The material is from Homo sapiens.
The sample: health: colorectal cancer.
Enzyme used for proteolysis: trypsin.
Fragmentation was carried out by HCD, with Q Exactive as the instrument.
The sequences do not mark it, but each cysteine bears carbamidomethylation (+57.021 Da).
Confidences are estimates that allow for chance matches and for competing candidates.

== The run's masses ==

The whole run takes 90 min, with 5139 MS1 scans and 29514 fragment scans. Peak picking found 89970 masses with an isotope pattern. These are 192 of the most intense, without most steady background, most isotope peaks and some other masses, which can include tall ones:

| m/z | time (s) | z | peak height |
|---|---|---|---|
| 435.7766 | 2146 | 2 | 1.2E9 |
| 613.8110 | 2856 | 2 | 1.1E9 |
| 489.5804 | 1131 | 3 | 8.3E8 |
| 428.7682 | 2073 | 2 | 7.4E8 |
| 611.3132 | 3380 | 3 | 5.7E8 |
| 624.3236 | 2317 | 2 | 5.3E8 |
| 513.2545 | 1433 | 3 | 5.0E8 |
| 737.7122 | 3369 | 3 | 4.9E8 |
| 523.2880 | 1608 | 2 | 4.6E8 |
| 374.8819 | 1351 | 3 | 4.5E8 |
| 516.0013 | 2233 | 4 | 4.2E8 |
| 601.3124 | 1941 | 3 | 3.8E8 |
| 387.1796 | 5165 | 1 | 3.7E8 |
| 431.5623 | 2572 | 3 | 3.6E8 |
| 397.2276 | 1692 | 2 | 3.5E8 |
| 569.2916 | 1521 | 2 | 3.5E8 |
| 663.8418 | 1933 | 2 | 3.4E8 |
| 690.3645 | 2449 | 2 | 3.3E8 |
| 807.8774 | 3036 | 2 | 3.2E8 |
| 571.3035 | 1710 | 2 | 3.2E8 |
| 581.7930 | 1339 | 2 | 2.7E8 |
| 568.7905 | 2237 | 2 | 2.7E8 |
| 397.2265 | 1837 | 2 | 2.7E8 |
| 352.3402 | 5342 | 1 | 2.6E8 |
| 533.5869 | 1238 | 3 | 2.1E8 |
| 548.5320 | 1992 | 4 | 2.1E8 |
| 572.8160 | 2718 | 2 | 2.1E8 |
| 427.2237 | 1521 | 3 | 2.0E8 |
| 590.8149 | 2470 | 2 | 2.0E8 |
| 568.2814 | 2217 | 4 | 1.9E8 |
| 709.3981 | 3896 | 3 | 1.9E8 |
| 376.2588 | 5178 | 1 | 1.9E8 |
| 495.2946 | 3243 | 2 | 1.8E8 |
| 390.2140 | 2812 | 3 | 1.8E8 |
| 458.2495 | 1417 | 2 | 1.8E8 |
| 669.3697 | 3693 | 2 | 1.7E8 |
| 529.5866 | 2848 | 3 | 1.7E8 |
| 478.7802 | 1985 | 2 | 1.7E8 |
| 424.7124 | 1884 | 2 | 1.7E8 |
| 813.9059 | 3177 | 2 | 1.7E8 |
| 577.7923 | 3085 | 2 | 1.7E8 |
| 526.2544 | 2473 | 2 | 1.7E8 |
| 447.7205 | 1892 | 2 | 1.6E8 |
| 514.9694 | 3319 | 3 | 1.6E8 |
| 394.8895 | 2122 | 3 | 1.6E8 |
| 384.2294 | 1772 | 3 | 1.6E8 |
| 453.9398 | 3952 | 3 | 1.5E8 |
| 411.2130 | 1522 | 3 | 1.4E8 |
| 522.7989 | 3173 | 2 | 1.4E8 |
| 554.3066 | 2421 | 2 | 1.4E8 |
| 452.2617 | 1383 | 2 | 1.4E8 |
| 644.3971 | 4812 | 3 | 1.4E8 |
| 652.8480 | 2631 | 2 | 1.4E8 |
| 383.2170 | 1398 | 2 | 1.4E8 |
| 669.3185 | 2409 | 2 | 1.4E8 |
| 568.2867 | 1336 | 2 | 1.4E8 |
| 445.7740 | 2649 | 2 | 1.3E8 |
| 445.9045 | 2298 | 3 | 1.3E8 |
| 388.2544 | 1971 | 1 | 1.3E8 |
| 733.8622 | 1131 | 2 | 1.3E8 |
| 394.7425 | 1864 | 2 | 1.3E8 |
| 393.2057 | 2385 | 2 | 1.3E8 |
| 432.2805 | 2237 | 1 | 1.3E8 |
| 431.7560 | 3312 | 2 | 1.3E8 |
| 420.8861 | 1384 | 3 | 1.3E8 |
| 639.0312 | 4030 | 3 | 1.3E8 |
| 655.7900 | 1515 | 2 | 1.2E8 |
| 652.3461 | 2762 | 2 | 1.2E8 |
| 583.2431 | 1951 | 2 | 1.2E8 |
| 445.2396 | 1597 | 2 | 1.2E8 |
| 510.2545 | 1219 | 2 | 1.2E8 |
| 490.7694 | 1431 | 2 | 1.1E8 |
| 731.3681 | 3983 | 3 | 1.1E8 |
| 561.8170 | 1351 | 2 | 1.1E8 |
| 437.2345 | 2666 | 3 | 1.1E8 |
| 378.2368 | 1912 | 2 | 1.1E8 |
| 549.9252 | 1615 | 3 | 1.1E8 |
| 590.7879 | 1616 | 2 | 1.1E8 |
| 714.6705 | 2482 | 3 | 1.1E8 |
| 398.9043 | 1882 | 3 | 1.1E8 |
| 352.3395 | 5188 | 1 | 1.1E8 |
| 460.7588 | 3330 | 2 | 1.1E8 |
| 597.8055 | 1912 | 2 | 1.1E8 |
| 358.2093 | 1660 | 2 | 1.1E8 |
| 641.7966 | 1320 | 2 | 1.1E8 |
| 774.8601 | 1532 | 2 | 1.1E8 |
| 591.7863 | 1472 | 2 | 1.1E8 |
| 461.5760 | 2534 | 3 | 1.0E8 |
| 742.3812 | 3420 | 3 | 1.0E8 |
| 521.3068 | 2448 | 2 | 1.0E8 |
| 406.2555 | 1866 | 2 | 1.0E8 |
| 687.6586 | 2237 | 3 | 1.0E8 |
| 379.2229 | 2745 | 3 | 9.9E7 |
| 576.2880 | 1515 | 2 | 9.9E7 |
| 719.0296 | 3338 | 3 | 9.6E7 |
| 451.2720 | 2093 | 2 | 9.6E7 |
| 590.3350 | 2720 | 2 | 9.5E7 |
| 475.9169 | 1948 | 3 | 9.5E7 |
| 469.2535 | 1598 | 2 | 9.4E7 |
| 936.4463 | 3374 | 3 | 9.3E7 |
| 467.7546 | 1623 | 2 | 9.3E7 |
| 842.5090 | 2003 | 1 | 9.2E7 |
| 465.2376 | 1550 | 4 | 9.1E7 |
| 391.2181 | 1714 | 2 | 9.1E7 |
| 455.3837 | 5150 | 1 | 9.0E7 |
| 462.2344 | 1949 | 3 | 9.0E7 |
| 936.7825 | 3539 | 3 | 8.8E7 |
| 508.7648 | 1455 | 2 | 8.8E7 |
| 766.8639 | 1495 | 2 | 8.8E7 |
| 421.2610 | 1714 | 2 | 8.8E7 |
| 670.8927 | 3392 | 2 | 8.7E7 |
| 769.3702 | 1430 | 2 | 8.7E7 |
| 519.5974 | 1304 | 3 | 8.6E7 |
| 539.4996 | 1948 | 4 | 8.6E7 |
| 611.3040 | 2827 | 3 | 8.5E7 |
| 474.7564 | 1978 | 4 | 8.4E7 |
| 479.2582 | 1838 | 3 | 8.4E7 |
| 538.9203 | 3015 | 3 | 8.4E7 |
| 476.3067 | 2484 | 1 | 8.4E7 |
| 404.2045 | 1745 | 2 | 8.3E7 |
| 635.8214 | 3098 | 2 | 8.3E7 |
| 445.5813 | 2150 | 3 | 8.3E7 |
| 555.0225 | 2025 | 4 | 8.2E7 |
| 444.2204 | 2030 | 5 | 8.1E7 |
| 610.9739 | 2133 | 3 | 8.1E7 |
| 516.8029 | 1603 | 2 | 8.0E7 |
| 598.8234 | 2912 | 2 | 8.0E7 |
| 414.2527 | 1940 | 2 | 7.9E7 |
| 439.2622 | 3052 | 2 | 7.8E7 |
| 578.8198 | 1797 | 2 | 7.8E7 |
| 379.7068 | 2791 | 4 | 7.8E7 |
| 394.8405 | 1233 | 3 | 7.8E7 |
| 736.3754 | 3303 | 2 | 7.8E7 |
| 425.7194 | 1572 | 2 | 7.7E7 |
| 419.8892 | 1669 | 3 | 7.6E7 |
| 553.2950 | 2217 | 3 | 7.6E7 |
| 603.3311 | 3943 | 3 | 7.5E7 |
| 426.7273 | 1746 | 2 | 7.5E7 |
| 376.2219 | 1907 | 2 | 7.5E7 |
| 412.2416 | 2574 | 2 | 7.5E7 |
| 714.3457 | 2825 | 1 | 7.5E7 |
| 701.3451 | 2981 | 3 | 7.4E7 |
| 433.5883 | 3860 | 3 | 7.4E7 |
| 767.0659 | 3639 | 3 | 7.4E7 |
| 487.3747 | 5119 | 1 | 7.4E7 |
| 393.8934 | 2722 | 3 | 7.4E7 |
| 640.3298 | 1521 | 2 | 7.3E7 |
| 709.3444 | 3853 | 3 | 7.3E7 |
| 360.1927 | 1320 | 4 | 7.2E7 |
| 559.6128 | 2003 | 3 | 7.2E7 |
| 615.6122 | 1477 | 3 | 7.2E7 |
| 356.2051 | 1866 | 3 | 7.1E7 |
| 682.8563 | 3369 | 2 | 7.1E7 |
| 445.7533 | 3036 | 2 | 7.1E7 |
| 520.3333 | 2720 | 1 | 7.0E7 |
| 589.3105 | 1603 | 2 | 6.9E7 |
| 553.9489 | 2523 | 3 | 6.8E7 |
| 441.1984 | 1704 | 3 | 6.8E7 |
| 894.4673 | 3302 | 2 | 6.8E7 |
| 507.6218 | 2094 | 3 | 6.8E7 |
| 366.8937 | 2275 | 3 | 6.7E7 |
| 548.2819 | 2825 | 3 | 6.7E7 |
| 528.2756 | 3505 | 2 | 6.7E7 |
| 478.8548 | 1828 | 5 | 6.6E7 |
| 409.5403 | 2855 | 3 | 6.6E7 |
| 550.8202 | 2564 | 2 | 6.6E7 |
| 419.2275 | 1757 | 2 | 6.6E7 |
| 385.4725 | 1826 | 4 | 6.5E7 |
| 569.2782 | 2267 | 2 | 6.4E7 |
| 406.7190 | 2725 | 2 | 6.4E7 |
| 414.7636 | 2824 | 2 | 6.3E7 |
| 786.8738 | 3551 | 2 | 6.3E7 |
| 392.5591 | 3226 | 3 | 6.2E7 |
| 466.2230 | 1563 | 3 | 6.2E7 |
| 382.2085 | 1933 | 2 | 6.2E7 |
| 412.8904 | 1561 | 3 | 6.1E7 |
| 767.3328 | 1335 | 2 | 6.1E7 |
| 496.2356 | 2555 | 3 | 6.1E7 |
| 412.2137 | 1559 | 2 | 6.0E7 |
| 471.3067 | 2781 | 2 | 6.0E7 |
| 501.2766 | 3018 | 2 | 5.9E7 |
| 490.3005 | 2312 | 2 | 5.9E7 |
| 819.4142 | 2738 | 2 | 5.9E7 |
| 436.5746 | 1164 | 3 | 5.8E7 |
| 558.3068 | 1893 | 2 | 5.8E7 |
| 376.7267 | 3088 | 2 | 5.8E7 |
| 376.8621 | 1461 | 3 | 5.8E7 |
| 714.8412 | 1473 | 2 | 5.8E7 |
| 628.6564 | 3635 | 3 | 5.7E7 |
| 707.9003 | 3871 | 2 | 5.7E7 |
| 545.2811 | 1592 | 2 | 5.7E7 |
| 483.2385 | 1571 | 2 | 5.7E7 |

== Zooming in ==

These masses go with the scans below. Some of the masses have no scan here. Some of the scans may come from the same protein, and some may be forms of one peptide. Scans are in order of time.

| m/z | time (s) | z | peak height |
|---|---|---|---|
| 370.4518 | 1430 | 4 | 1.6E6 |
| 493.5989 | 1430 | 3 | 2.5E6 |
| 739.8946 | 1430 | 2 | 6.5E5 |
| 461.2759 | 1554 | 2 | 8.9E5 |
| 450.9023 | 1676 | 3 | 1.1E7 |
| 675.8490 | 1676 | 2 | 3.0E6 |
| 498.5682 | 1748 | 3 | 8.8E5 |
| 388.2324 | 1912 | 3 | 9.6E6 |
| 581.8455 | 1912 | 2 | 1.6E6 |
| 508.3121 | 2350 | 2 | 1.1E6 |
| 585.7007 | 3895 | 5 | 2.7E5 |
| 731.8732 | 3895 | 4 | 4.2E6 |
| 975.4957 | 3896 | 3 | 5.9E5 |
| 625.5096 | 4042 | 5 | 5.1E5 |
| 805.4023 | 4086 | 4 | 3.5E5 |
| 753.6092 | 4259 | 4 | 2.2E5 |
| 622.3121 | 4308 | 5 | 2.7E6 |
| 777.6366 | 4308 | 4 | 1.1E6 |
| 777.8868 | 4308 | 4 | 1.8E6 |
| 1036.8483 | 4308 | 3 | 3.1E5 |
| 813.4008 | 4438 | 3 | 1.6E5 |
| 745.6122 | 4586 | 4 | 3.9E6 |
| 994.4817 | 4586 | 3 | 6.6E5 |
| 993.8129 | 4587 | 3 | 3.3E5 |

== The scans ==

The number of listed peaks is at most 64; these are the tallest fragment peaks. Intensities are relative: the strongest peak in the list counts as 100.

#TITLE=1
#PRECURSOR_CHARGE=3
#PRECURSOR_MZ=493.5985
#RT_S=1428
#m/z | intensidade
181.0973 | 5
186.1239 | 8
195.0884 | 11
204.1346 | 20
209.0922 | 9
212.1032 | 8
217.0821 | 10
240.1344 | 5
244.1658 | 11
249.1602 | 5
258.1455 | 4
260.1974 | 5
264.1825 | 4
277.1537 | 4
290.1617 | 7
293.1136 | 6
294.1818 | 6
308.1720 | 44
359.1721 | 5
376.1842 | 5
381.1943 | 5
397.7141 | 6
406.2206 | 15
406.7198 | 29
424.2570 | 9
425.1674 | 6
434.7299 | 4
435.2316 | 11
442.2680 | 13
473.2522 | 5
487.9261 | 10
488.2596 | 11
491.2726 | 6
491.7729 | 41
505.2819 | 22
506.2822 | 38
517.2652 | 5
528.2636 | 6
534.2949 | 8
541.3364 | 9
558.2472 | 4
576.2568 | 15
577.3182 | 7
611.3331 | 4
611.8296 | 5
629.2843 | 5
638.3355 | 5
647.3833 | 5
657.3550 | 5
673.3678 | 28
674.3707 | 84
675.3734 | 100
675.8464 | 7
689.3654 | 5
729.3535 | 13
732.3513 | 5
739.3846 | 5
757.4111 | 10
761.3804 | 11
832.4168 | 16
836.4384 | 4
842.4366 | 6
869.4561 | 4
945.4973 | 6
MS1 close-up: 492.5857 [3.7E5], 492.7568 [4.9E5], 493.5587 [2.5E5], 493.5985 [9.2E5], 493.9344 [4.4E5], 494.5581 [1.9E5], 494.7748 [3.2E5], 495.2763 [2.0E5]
Shortlist:
1. KEYLIAGKAEGDGK	very strong
From: Metalloproteinase inhibitor 2 (TIMP2, P16035)
Annotated peaks: y2-H2O 186.12, y2 204.13, b2-H2O 240.13, b2 258.15, y4 376.18, y8++ 381.19, y10++ 473.25, precursor-NH3+++ 487.93, precursor-NH3+++ 13C 488.26, b4-NH3 517.27, b4 534.29, y6-H2O 558.25, y6 576.26, y12++ 611.33, y12++ 13C 611.83, b12++ 638.34, b5 647.38, y13++ 675.85, y8 761.38, y9 832.42, y10 945.50

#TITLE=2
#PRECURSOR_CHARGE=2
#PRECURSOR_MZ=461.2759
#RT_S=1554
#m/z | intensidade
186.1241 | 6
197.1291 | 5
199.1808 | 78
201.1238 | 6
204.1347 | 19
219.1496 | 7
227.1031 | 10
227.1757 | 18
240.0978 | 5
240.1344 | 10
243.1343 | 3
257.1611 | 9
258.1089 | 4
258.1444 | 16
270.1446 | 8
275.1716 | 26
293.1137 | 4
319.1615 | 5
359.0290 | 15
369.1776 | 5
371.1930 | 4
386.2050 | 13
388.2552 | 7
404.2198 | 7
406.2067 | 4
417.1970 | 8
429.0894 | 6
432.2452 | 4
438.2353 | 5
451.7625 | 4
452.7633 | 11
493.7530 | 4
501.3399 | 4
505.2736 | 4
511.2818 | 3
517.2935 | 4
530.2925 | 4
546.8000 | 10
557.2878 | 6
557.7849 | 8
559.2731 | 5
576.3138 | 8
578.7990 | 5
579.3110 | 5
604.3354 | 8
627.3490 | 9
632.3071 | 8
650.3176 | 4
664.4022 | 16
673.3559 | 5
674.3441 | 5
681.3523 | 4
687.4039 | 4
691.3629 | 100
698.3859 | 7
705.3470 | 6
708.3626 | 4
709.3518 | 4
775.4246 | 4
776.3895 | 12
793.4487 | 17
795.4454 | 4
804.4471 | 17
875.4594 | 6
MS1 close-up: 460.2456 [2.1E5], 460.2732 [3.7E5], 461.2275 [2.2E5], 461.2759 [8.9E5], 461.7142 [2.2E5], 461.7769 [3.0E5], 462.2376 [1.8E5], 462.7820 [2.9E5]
Relative to scan 1, this peptide measures about 557.24 Da lighter. The peaks in common include scan 1's b2 and y2. Moved by the same mass: scan 1's y10 to 388.26 (y4 here).
Shortlist:
1. KEYLIAGK	very strong
From: Metalloproteinase inhibitor 2 (TIMP2, P16035)
Annotated peaks: y2-H2O 186.12, y2 204.13, b2-H2O 240.13, y3-H2O 257.16, b2 258.14, y3 275.17, y4 388.26, precursor-NH3++ 452.76, y5 501.34, y6 664.40, y7 793.45

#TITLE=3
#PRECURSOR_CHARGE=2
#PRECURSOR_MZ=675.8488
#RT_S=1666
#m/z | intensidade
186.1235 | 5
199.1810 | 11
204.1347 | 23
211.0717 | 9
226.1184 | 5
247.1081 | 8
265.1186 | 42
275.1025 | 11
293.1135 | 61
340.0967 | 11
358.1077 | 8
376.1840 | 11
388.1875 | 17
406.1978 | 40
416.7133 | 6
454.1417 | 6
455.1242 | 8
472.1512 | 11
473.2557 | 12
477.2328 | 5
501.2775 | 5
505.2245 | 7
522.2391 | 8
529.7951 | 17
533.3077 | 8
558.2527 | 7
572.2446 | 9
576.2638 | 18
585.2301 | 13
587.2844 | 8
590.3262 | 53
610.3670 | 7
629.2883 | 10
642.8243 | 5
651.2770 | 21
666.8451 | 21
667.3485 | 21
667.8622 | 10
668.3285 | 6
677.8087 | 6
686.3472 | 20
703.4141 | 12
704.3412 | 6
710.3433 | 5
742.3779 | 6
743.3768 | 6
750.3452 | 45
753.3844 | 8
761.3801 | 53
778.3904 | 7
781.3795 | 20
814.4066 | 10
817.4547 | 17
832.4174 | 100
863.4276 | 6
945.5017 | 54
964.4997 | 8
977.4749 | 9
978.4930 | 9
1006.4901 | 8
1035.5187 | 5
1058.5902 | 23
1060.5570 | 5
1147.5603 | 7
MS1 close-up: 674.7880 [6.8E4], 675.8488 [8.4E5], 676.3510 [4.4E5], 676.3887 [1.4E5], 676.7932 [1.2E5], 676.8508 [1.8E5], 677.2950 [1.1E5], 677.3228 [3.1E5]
Relative to scan 1, this peptide measures about 128.09 Da lighter. Recurring here: scan 1's y2, y4, y6, y8, y9, y10 and y10++. Shifted by that mass: scan 1's b4 to 406.20 (b3 here).
Shortlist:
1. EYLIAGKAEGDGK	very strong
From: Metalloproteinase inhibitor 2 (TIMP2, P16035)
Annotated peaks: y2-H2O 186.12, y2 204.13, a2 265.12, b2-H2O 275.10, b2 293.11, y4 376.18, b3-H2O 388.19, b3 406.20, y9++ 416.71, y10++ 473.26, b4-H2O 501.28, y5 505.22, y11++ 529.80, y6-H2O 558.25, y6 576.26, b5 590.33, precursor-H2O++ 666.85, precursor-H2O++ 13C 667.35, y7-H2O 686.35, y8-H2O 743.38, y8 761.38, y9-H2O 814.41, y9 832.42, y10 945.50, y11 1058.59, b11 1147.56

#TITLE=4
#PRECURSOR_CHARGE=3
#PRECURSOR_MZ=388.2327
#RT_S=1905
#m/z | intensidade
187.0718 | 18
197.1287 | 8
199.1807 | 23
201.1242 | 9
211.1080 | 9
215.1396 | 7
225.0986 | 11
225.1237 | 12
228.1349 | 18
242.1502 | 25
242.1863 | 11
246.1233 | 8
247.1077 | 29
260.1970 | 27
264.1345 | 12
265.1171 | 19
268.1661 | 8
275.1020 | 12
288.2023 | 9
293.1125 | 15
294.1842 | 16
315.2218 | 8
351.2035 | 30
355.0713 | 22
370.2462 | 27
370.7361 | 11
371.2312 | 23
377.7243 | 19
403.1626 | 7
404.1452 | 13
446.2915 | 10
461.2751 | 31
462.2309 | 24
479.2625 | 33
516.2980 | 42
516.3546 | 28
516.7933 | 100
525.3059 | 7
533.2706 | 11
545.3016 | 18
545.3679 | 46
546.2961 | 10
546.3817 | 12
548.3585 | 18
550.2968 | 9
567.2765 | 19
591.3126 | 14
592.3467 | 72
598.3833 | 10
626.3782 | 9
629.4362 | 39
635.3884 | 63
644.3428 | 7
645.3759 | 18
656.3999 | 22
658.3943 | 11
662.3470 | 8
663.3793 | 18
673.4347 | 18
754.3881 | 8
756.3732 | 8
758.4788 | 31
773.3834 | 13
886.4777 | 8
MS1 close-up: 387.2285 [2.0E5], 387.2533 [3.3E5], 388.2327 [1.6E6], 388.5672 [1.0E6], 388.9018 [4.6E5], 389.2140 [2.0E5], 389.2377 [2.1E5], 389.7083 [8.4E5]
Shortlist:
1. IQYEIKQIK	very strong
From: Metalloproteinase inhibitor 2 (TIMP2, P16035)
Annotated peaks: b2-NH3 225.12, b2 242.15, y2-H2O 242.19, y2 260.20, y5++ 315.22, y3-H2O 370.25, y6-H2O++ 370.74, y3-NH3 371.23, y7++ 461.28, y8-H2O++ 516.30, y4 516.35, y8-NH3++ 516.79, y8++ 525.31, y5 629.44, y6 758.48, b7-NH3 886.48

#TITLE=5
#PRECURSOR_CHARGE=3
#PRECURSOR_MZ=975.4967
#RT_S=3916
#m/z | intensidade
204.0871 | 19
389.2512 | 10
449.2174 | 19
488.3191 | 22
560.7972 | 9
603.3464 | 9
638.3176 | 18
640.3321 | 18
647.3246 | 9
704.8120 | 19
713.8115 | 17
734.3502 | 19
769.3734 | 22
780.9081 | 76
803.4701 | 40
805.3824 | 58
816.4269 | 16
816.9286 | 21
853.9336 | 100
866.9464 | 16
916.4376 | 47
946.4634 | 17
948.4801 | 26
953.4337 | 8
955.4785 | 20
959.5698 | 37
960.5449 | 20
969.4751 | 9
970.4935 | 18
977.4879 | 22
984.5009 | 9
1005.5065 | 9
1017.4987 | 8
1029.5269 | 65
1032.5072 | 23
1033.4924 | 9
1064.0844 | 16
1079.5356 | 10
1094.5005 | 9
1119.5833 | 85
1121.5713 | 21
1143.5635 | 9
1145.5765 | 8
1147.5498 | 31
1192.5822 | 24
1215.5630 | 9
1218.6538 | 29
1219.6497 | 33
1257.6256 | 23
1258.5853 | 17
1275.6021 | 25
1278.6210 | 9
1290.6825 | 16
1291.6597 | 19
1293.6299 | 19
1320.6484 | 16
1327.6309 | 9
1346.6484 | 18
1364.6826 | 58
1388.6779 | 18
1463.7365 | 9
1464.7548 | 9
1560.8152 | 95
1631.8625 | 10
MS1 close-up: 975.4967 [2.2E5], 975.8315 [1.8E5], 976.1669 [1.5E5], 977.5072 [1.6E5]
Shortlist:
1. GPEKDIEFIYTAPSSAVCGVSLDVGGKK	very strong
From: Metalloproteinase inhibitor 2 (TIMP2, P16035)
Annotated peaks: y4 389.25, y5 488.32, y6 603.35, b11-H2O++ 638.32, b6 640.33, b11++ 647.32, b7 769.37, y16++ 780.91, y8 803.47, y17++ 816.43, y17++ 13C 816.93, b16++ 853.93, y18++ 866.95, b8 916.44, y19++ 948.48, y10 959.57, b9 1029.53, y11 1119.58, b10 1192.58, y12 1218.65, y12 13C 1219.65, b11 1293.63, b12-H2O 1346.65, b12 1364.68, y15 1463.74, y16 1560.82, y17 1631.86

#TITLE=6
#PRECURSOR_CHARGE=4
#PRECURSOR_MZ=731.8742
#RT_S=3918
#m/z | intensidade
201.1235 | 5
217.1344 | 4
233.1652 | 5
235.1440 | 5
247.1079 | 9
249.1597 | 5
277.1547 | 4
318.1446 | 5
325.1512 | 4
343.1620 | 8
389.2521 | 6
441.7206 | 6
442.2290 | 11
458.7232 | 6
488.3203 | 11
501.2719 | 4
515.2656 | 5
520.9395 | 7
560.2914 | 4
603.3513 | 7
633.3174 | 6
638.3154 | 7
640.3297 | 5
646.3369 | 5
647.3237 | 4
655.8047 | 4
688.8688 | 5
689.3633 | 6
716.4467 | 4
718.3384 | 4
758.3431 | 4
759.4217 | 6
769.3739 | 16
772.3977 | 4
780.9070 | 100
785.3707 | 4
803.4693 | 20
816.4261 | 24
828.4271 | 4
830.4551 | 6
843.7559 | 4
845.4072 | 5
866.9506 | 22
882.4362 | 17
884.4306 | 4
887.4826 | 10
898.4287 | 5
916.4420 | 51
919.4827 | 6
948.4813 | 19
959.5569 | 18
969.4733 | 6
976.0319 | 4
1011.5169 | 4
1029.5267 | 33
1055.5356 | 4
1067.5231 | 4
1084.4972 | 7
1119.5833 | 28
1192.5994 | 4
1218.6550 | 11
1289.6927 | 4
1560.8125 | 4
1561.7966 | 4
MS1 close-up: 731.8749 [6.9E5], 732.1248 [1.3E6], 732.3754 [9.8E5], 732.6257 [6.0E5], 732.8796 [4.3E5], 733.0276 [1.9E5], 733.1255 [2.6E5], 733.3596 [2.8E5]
Same neutral mass as scan 5, in a different charge state and at about the same time. The peaks in common include scan 5's y10, y11, y12, y16, y16++, y17++, y18++ and y19++.
Shortlist:
1. GPEKDIEFIYTAPSSAVCGVSLDVGGKK	very strong
From: Metalloproteinase inhibitor 2 (TIMP2, P16035)
Annotated peaks: int. SL 201.12, int. IY-CO 249.16, int. IY 277.15, int. APSS 343.16, y4 389.25, int. PSSAV 442.23, b8++ 458.72, y5 488.32, b9++ 515.27, y16+++ 520.94, y11++ 560.29, y6 603.35, b11-H2O++ 638.32, b6 640.33, b11++ 647.32, y14++ 688.87, b7 769.37, y16-NH3++ 772.40, y16++ 780.91, y8 803.47, y17++ 816.43, b16-NH3++ 845.41, y18++ 866.95, b8-H2O 898.43, b8 916.44, y19++ 948.48, y10 959.56, b9-H2O 1011.52, b9 1029.53, y11 1119.58, b10 1192.60, y12 1218.66, y13 1289.69, y16 1560.81

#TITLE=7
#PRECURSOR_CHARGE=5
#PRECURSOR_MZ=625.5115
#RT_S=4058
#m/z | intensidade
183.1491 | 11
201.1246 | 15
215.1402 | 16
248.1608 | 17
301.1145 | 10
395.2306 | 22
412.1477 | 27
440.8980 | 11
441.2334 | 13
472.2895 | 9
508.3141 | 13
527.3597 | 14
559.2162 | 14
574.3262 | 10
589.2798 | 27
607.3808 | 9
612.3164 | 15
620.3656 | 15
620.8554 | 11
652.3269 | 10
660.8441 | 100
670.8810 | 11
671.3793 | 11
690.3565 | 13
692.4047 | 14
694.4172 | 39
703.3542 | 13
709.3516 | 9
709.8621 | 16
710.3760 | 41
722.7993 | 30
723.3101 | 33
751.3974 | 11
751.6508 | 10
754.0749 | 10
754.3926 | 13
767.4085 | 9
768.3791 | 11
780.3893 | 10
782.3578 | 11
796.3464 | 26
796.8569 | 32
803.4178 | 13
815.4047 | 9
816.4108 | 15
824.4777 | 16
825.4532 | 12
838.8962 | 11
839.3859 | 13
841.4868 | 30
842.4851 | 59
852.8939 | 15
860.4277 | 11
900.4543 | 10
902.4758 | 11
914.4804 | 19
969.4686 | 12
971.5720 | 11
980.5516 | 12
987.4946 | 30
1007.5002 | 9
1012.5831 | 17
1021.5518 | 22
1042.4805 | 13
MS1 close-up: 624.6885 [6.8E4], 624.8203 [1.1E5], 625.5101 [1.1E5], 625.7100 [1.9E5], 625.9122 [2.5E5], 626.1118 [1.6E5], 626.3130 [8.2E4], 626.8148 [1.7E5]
Shortlist:
1. AEGDGKM[+15.9949]HITLCDFIVPW[+15.9949]DTLSTTQKK	very weak
From: Metalloproteinase inhibitor 2 (TIMP2, P16035), if the peptide is right
Annotated peaks: b5-H2O 412.15, y11+++ 440.90, y11+++ 13C 441.23, y10++ 612.32, y16+++ 652.33, y11++ 660.84, y12++ 710.38, b14++ 796.35, b15++ 852.89, y16-NH3++ 969.47, y9 1021.55

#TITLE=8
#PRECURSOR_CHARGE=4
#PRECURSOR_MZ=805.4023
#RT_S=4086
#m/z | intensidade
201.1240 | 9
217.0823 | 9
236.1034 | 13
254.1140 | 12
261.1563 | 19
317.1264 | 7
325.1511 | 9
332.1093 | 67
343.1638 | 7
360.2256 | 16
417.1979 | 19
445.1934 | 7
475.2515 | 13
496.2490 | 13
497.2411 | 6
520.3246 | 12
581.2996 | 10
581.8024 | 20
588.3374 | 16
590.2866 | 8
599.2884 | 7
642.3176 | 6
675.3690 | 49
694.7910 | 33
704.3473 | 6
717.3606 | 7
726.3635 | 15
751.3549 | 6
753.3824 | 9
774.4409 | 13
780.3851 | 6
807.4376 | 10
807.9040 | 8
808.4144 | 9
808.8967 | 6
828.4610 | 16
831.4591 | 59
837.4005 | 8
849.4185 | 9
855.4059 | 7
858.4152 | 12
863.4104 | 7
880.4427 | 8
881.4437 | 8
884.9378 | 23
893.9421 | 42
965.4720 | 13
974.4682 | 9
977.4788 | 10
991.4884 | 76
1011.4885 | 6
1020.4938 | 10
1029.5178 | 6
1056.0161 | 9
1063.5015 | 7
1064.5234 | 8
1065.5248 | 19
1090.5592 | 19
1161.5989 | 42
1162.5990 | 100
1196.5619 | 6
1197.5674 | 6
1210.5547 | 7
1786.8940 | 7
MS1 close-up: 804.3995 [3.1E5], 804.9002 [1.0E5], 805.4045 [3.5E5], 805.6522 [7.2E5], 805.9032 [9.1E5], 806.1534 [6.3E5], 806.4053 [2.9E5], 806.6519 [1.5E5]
Shortlist:
1. M[+15.9949]FKGPEKDIEFIYTAPSSAVCGVSLDVGGK	very strong
From: Metalloproteinase inhibitor 2 (TIMP2, P16035)
Annotated peaks: int. SL 201.12, y3 261.16, int. VCG 317.13, int. APSS 343.16, y4 360.23, y5 475.25, y10++ 496.25, y12++ 581.30, y6 588.34, y7 675.37, b12-H2O++ 717.36, b12++ 726.36, y8 774.44, b13++ 807.90, y9 831.46, b14-H2O++ 849.42, b14++ 858.42, y25+++ 881.44, b15-H2O++ 884.94, b15++ 893.94, y10-NH3 974.47, b17-NH3++ 977.48, y10 991.49, b18-H2O++ 1020.49, b19-H2O++ 1056.02, y11 1090.56, y12 1161.60, b15 1786.89

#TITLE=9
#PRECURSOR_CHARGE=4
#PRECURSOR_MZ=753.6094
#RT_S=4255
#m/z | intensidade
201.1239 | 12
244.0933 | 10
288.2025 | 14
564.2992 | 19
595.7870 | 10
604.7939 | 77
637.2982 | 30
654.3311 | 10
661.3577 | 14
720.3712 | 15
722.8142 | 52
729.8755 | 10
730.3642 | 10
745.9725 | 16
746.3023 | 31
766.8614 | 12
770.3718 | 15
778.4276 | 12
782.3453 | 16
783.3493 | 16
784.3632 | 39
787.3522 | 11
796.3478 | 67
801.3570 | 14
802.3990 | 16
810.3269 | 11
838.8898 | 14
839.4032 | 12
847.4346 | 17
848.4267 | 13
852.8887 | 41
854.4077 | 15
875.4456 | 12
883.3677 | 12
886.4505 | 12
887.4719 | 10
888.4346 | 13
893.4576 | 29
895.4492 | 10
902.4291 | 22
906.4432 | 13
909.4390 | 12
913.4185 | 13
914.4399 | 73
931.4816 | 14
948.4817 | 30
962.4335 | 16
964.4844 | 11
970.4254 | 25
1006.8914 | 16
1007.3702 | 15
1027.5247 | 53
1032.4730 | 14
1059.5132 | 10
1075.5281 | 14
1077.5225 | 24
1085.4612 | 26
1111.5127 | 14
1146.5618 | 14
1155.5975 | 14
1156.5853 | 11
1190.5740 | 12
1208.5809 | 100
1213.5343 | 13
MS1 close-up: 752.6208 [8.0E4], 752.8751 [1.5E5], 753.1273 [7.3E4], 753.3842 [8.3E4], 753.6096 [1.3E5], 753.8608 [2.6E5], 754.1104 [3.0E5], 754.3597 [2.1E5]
Shortlist:
1. AEGDGKM[+15.9949]HITLCDFIVPW[+31.9898]DTLSTTQK	weak
From: Metalloproteinase inhibitor 2 (TIMP2, P16035), if the peptide is right
Annotated peaks: y5 564.30, y10-H2O++ 595.79, y10++ 604.79, y11++ 654.33, b13++ 722.81, y7 778.43, b14++ 796.35, b15++ 852.89, y8-H2O 875.45, y8 893.46, b16++ 902.43, y15-NH3++ 913.42, y10-H2O 1190.57, y10 1208.58

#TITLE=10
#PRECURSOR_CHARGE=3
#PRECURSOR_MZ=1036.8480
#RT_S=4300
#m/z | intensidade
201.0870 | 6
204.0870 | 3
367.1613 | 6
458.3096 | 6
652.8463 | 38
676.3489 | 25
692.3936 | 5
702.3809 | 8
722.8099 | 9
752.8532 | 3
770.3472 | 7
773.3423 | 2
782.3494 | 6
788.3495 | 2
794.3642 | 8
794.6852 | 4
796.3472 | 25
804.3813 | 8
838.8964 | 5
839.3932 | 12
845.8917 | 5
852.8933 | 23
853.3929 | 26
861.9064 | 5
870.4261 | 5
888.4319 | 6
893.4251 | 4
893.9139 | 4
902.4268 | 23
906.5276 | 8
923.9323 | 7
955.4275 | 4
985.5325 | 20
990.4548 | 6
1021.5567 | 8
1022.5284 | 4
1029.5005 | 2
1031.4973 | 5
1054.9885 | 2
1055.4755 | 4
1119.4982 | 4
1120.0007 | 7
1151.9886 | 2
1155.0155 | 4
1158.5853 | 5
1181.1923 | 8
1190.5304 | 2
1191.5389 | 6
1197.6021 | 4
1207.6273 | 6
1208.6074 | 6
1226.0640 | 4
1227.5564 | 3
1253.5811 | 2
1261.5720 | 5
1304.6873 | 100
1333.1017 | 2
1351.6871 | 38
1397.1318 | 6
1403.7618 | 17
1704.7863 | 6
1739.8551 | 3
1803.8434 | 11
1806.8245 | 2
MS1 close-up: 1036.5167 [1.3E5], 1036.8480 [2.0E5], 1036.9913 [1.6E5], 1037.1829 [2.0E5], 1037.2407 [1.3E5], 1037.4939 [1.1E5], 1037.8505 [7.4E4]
Shortlist:
1. AEGDGKM[+15.9949]HITLCDFIVPWDTLSTTQKK selected as M+1	strong
From: Metalloproteinase inhibitor 2 (TIMP2, P16035)
Annotated peaks: b2 201.09, y11++ 652.85, y6 692.39, y12++ 702.38, b13++ 722.81, b14++ 796.35, b15++ 852.89, b15++ 13C 853.39, b16-H2O++ 893.43, b16-NH3++ 893.91, b16++ 902.43, y8 906.53, b9 955.43, y9 1021.56, y10 1207.63, y11 1304.69, y12 1403.76, b15 1704.79, b16-CH4SO 1739.86, b16 1803.84

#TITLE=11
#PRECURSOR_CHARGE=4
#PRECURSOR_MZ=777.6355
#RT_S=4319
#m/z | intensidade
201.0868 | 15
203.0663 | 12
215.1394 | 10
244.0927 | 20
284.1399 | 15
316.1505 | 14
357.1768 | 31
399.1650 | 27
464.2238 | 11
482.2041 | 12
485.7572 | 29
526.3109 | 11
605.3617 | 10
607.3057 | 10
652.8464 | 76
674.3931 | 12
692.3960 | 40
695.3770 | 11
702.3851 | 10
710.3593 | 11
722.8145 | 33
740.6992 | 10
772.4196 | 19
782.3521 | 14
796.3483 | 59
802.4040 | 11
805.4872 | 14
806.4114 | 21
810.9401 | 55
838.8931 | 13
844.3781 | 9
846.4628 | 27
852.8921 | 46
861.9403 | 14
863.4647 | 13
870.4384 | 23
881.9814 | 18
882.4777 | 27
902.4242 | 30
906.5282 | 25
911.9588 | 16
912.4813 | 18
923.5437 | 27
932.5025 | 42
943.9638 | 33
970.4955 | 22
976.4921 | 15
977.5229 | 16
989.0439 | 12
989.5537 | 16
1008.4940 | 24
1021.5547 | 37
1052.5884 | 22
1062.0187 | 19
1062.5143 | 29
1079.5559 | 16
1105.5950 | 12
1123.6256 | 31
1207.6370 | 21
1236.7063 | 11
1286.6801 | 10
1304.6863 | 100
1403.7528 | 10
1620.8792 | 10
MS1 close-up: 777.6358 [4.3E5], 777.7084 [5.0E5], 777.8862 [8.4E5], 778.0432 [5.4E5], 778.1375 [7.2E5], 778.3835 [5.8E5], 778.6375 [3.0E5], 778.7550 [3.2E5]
Shortlist:
1. AEGDGKM[+15.9949]HITLCDFIVPWDTLSTTQKK	strong
From: Metalloproteinase inhibitor 2 (TIMP2, P16035)
Annotated peaks: b2 201.09, int. IT 215.14, int. PW 284.14, int. PWD 399.17, y5 605.36, y11++ 652.85, y6 692.40, y12++ 702.39, b13++ 722.81, b14++ 796.35, y7 805.49, b15-NH3++ 844.38, b15++ 852.89, b16++ 902.42, y8 906.53, y9 1021.55, y10 1207.64, y11-H2O 1286.68, y11 1304.69, y12 1403.75

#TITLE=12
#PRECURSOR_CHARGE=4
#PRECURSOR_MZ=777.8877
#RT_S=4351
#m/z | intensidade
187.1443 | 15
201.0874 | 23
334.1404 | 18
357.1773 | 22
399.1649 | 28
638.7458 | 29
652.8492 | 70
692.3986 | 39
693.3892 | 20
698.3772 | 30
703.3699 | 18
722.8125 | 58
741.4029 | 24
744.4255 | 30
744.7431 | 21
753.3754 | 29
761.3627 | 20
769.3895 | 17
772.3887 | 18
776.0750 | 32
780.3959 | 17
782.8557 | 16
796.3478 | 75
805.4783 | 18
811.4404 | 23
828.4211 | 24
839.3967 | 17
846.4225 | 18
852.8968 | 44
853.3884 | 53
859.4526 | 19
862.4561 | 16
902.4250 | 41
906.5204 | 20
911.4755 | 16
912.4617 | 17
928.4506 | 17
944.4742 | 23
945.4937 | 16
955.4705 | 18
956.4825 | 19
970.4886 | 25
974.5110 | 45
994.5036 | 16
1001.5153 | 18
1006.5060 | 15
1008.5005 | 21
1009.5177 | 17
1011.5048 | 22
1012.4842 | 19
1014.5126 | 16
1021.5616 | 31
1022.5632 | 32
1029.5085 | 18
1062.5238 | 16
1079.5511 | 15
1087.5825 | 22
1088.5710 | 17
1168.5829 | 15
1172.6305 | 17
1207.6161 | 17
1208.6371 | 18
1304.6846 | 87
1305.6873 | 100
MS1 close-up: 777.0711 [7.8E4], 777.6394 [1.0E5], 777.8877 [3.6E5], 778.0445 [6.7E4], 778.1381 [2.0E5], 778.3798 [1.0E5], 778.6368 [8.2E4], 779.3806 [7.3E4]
Shortlist:
1. AEGDGKM[+15.9949]HITLCDFIVPWDTLSTTQKK selected as M+1	strong
From: Metalloproteinase inhibitor 2 (TIMP2, P16035)
Annotated peaks: b2 201.09, int. PWD 399.16, y11++ 652.85, y6 692.40, b13++ 722.81, b14++ 796.35, y7 805.48, b15++ 852.90, b16++ 902.43, y8 906.52, y23+++ 912.46, y9 1021.56, y9 13C 1022.56, y10 1207.62, y11 1304.68, y11 13C 1305.69

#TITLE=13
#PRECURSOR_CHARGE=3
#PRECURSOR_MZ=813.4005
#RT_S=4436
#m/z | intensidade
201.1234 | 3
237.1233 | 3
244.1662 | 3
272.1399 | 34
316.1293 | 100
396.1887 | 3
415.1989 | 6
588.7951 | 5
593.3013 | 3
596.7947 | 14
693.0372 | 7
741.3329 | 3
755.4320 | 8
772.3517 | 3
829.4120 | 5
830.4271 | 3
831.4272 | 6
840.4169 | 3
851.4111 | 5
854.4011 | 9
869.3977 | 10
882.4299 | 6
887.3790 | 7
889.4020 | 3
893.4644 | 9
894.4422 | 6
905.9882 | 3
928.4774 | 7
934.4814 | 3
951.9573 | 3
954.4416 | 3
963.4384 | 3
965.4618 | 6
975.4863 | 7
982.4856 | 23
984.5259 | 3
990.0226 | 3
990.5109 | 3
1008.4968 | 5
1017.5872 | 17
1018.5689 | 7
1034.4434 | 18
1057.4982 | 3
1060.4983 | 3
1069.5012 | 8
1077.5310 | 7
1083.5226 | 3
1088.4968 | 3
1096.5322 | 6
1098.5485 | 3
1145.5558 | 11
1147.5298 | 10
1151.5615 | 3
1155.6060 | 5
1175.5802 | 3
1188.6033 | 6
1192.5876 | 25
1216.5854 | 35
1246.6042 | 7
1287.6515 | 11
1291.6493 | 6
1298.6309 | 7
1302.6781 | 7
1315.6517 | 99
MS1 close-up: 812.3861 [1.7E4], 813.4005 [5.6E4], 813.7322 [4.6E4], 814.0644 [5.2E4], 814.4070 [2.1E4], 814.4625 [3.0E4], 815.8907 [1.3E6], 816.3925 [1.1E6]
Shortlist: unassigned

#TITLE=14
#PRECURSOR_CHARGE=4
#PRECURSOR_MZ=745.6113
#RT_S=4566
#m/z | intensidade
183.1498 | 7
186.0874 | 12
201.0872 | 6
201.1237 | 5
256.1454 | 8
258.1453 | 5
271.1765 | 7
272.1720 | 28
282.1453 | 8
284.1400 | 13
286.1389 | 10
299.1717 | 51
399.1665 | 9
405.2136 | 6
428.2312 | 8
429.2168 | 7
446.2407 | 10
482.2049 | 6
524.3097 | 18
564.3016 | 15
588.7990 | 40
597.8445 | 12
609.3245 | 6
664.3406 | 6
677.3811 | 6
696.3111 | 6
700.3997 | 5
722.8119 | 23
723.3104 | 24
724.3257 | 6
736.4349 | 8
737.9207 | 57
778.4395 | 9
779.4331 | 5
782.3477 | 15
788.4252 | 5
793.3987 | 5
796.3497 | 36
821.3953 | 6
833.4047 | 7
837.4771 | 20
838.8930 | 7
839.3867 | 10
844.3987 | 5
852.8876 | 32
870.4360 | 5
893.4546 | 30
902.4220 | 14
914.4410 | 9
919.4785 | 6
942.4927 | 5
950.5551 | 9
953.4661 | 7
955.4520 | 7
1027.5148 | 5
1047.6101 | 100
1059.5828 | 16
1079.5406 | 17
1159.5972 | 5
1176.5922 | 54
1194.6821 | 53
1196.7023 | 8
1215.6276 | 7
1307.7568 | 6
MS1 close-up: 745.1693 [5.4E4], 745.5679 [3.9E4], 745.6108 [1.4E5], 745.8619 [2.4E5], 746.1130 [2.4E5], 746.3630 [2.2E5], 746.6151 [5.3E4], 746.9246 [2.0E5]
Compared with scan 11, the neutral mass is about 128.10 Da lighter. The peaks in common include that scan's b2, b13++, b14++, b15++ and b16++. Shifted by that mass: scan 11's y6 to 564.30 (y5 here), y7 to 677.38 (y6 here), y8 to 778.44 (y7 here), y9 to 893.45 (y8 here), y10 to 1079.54 (y9 here).
Shortlist:
1. AEGDGKM[+15.9949]HITLCDFIVPWDTLSTTQK	strong
From: Metalloproteinase inhibitor 2 (TIMP2, P16035)
Annotated peaks: b2 201.09, y2-NH3 258.15, int. PWD 399.17, b13+++ 482.20, y5 564.30, y10++ 588.80, y6 677.38, b13++ 722.81, b13++ 13C 723.31, y7 778.44, b14++ 796.35, b15++ 852.89, y8 893.45, b16++ 902.42, y16-H2O++ 953.47, y9 1079.54, y10 1176.59

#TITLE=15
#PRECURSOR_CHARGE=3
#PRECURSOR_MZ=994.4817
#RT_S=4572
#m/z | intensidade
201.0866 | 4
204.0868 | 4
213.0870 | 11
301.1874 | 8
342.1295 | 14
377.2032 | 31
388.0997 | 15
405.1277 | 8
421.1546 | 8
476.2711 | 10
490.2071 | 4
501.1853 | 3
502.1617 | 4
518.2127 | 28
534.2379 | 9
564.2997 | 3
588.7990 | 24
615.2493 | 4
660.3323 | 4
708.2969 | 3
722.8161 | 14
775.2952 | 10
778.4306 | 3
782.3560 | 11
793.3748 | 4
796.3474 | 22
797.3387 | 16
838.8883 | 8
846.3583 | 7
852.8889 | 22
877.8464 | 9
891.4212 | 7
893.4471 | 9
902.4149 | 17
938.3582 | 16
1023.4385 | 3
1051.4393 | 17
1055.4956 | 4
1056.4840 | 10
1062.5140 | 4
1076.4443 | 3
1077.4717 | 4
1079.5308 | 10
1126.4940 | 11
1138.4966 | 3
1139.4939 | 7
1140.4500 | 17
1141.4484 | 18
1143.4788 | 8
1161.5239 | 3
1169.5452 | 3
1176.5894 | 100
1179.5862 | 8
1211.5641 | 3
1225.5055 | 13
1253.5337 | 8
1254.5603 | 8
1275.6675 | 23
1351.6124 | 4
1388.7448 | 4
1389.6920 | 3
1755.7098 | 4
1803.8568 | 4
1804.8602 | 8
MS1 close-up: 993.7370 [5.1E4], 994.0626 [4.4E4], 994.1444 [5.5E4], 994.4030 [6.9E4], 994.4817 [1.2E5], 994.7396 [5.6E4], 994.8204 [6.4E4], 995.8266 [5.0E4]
Shortlist:
1. AEGDGKM[+15.9949]HITLCDFIVPWDTLSTTQK selected as M+2	strong
From: Metalloproteinase inhibitor 2 (TIMP2, P16035)
Annotated peaks: b2 201.09, y5 564.30, y10++ 588.80, b13++ 722.82, y7 778.43, b14++ 796.35, b15++ 852.89, y8 893.45, b16++ 902.41, b10 1056.48, y9-NH3 1062.51, y9 1079.53, b11 1169.55, y10 1176.59, y11 1275.67, y12 1388.74, b16 1803.86, b16 13C 1804.86

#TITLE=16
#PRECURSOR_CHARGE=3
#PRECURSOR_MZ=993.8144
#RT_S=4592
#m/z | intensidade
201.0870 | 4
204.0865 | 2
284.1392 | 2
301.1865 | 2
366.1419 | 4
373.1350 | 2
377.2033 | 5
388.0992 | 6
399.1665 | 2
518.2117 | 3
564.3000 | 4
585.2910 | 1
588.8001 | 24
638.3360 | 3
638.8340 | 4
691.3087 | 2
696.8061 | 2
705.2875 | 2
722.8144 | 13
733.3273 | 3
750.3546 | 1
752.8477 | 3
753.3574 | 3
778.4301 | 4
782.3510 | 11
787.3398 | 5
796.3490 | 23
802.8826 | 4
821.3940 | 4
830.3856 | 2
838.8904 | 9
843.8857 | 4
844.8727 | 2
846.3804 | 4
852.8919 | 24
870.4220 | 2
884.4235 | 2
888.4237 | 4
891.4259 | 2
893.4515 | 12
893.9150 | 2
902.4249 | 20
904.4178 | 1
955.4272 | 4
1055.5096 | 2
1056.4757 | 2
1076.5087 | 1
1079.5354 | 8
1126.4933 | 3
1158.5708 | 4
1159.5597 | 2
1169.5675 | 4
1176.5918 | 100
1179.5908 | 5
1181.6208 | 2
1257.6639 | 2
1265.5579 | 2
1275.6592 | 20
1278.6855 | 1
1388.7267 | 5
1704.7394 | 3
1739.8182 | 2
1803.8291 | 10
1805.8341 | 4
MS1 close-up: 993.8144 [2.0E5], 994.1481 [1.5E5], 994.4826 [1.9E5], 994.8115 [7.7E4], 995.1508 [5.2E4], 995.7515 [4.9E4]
Same neutral mass as scan 14, in a different charge state and at about the same time. Shared peaks include that scan's b15++, b16++, y5, y7, y8, y9, y10 and y10++.
Shortlist:
1. AEGDGKM[+15.9949]HITLCDFIVPWDTLSTTQK	very strong
From: Metalloproteinase inhibitor 2 (TIMP2, P16035)
Annotated peaks: b2 201.09, int. PW 284.14, b4 373.14, int. PWD 399.17, y5 564.30, b11++ 585.29, y10++ 588.80, y11++ 638.34, y11++ 13C 638.83, b7 705.29, b13++ 722.81, y7 778.43, b14-H2O++ 787.34, b14++ 796.35, b15-H2O++ 843.89, b15++ 852.89, y8 893.45, b16-NH3++ 893.92, b16++ 902.42, b9 955.43, b10 1056.48, y9 1079.54, y10-H2O 1158.57, y10-NH3 1159.56, b11 1169.57, y10 1176.59, y11-H2O 1257.66, y11 1275.66, y12 1388.73, b16 1803.83

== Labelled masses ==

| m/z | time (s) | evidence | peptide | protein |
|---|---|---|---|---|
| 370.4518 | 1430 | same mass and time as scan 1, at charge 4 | KEYLIAGKAEGDGK | TIMP2 |
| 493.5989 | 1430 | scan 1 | KEYLIAGKAEGDGK | TIMP2 |
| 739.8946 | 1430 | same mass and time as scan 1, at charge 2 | KEYLIAGKAEGDGK | TIMP2 |
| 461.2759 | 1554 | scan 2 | KEYLIAGK | TIMP2 |
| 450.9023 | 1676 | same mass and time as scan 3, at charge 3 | EYLIAGKAEGDGK | TIMP2 |
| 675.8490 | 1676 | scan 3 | EYLIAGKAEGDGK | TIMP2 |
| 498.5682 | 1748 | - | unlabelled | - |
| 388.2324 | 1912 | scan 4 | IQYEIKQIK | TIMP2 |
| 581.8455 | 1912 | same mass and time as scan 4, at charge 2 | IQYEIKQIK | TIMP2 |
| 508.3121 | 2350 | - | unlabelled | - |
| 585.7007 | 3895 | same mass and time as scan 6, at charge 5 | GPEKDIEFIYTAPSSAVCGVSLDVGGKK | TIMP2 |
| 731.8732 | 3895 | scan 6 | GPEKDIEFIYTAPSSAVCGVSLDVGGKK | TIMP2 |
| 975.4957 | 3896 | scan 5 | GPEKDIEFIYTAPSSAVCGVSLDVGGKK | TIMP2 |
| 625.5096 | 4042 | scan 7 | AEGDGKM[+15.9949]HITLCDFIVPW[+15.9949]DTLSTTQKK (only a guess) | TIMP2, if the peptide is right |
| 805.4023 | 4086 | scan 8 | M[+15.9949]FKGPEKDIEFIYTAPSSAVCGVSLDVGGK | TIMP2 |
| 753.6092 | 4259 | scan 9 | AEGDGKM[+15.9949]HITLCDFIVPW[+31.9898]DTLSTTQK (only a guess) | TIMP2, if the peptide is right |
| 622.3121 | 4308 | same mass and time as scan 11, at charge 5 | AEGDGKM[+15.9949]HITLCDFIVPWDTLSTTQKK | TIMP2 |
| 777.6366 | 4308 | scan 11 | AEGDGKM[+15.9949]HITLCDFIVPWDTLSTTQKK | TIMP2 |
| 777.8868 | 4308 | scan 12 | AEGDGKM[+15.9949]HITLCDFIVPWDTLSTTQKK selected as M+1 | TIMP2 |
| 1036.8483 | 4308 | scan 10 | AEGDGKM[+15.9949]HITLCDFIVPWDTLSTTQKK selected as M+1 | TIMP2 |
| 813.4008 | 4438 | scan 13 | unlabelled | - |
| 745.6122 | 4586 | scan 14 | AEGDGKM[+15.9949]HITLCDFIVPWDTLSTTQK | TIMP2 |
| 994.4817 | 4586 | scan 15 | AEGDGKM[+15.9949]HITLCDFIVPWDTLSTTQK selected as M+2 | TIMP2 |
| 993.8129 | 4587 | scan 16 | AEGDGKM[+15.9949]HITLCDFIVPWDTLSTTQK | TIMP2 |

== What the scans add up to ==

- Scans 1, 2, 3, 4, 5, 6, 8, 10, 11, 12, 14, 15 and 16: 8 peptides of Metalloproteinase inhibitor 2 (TIMP2, P16035). These scans cover residues 69-142 of its 220 residues. Scans 7 and 9 may belong here too.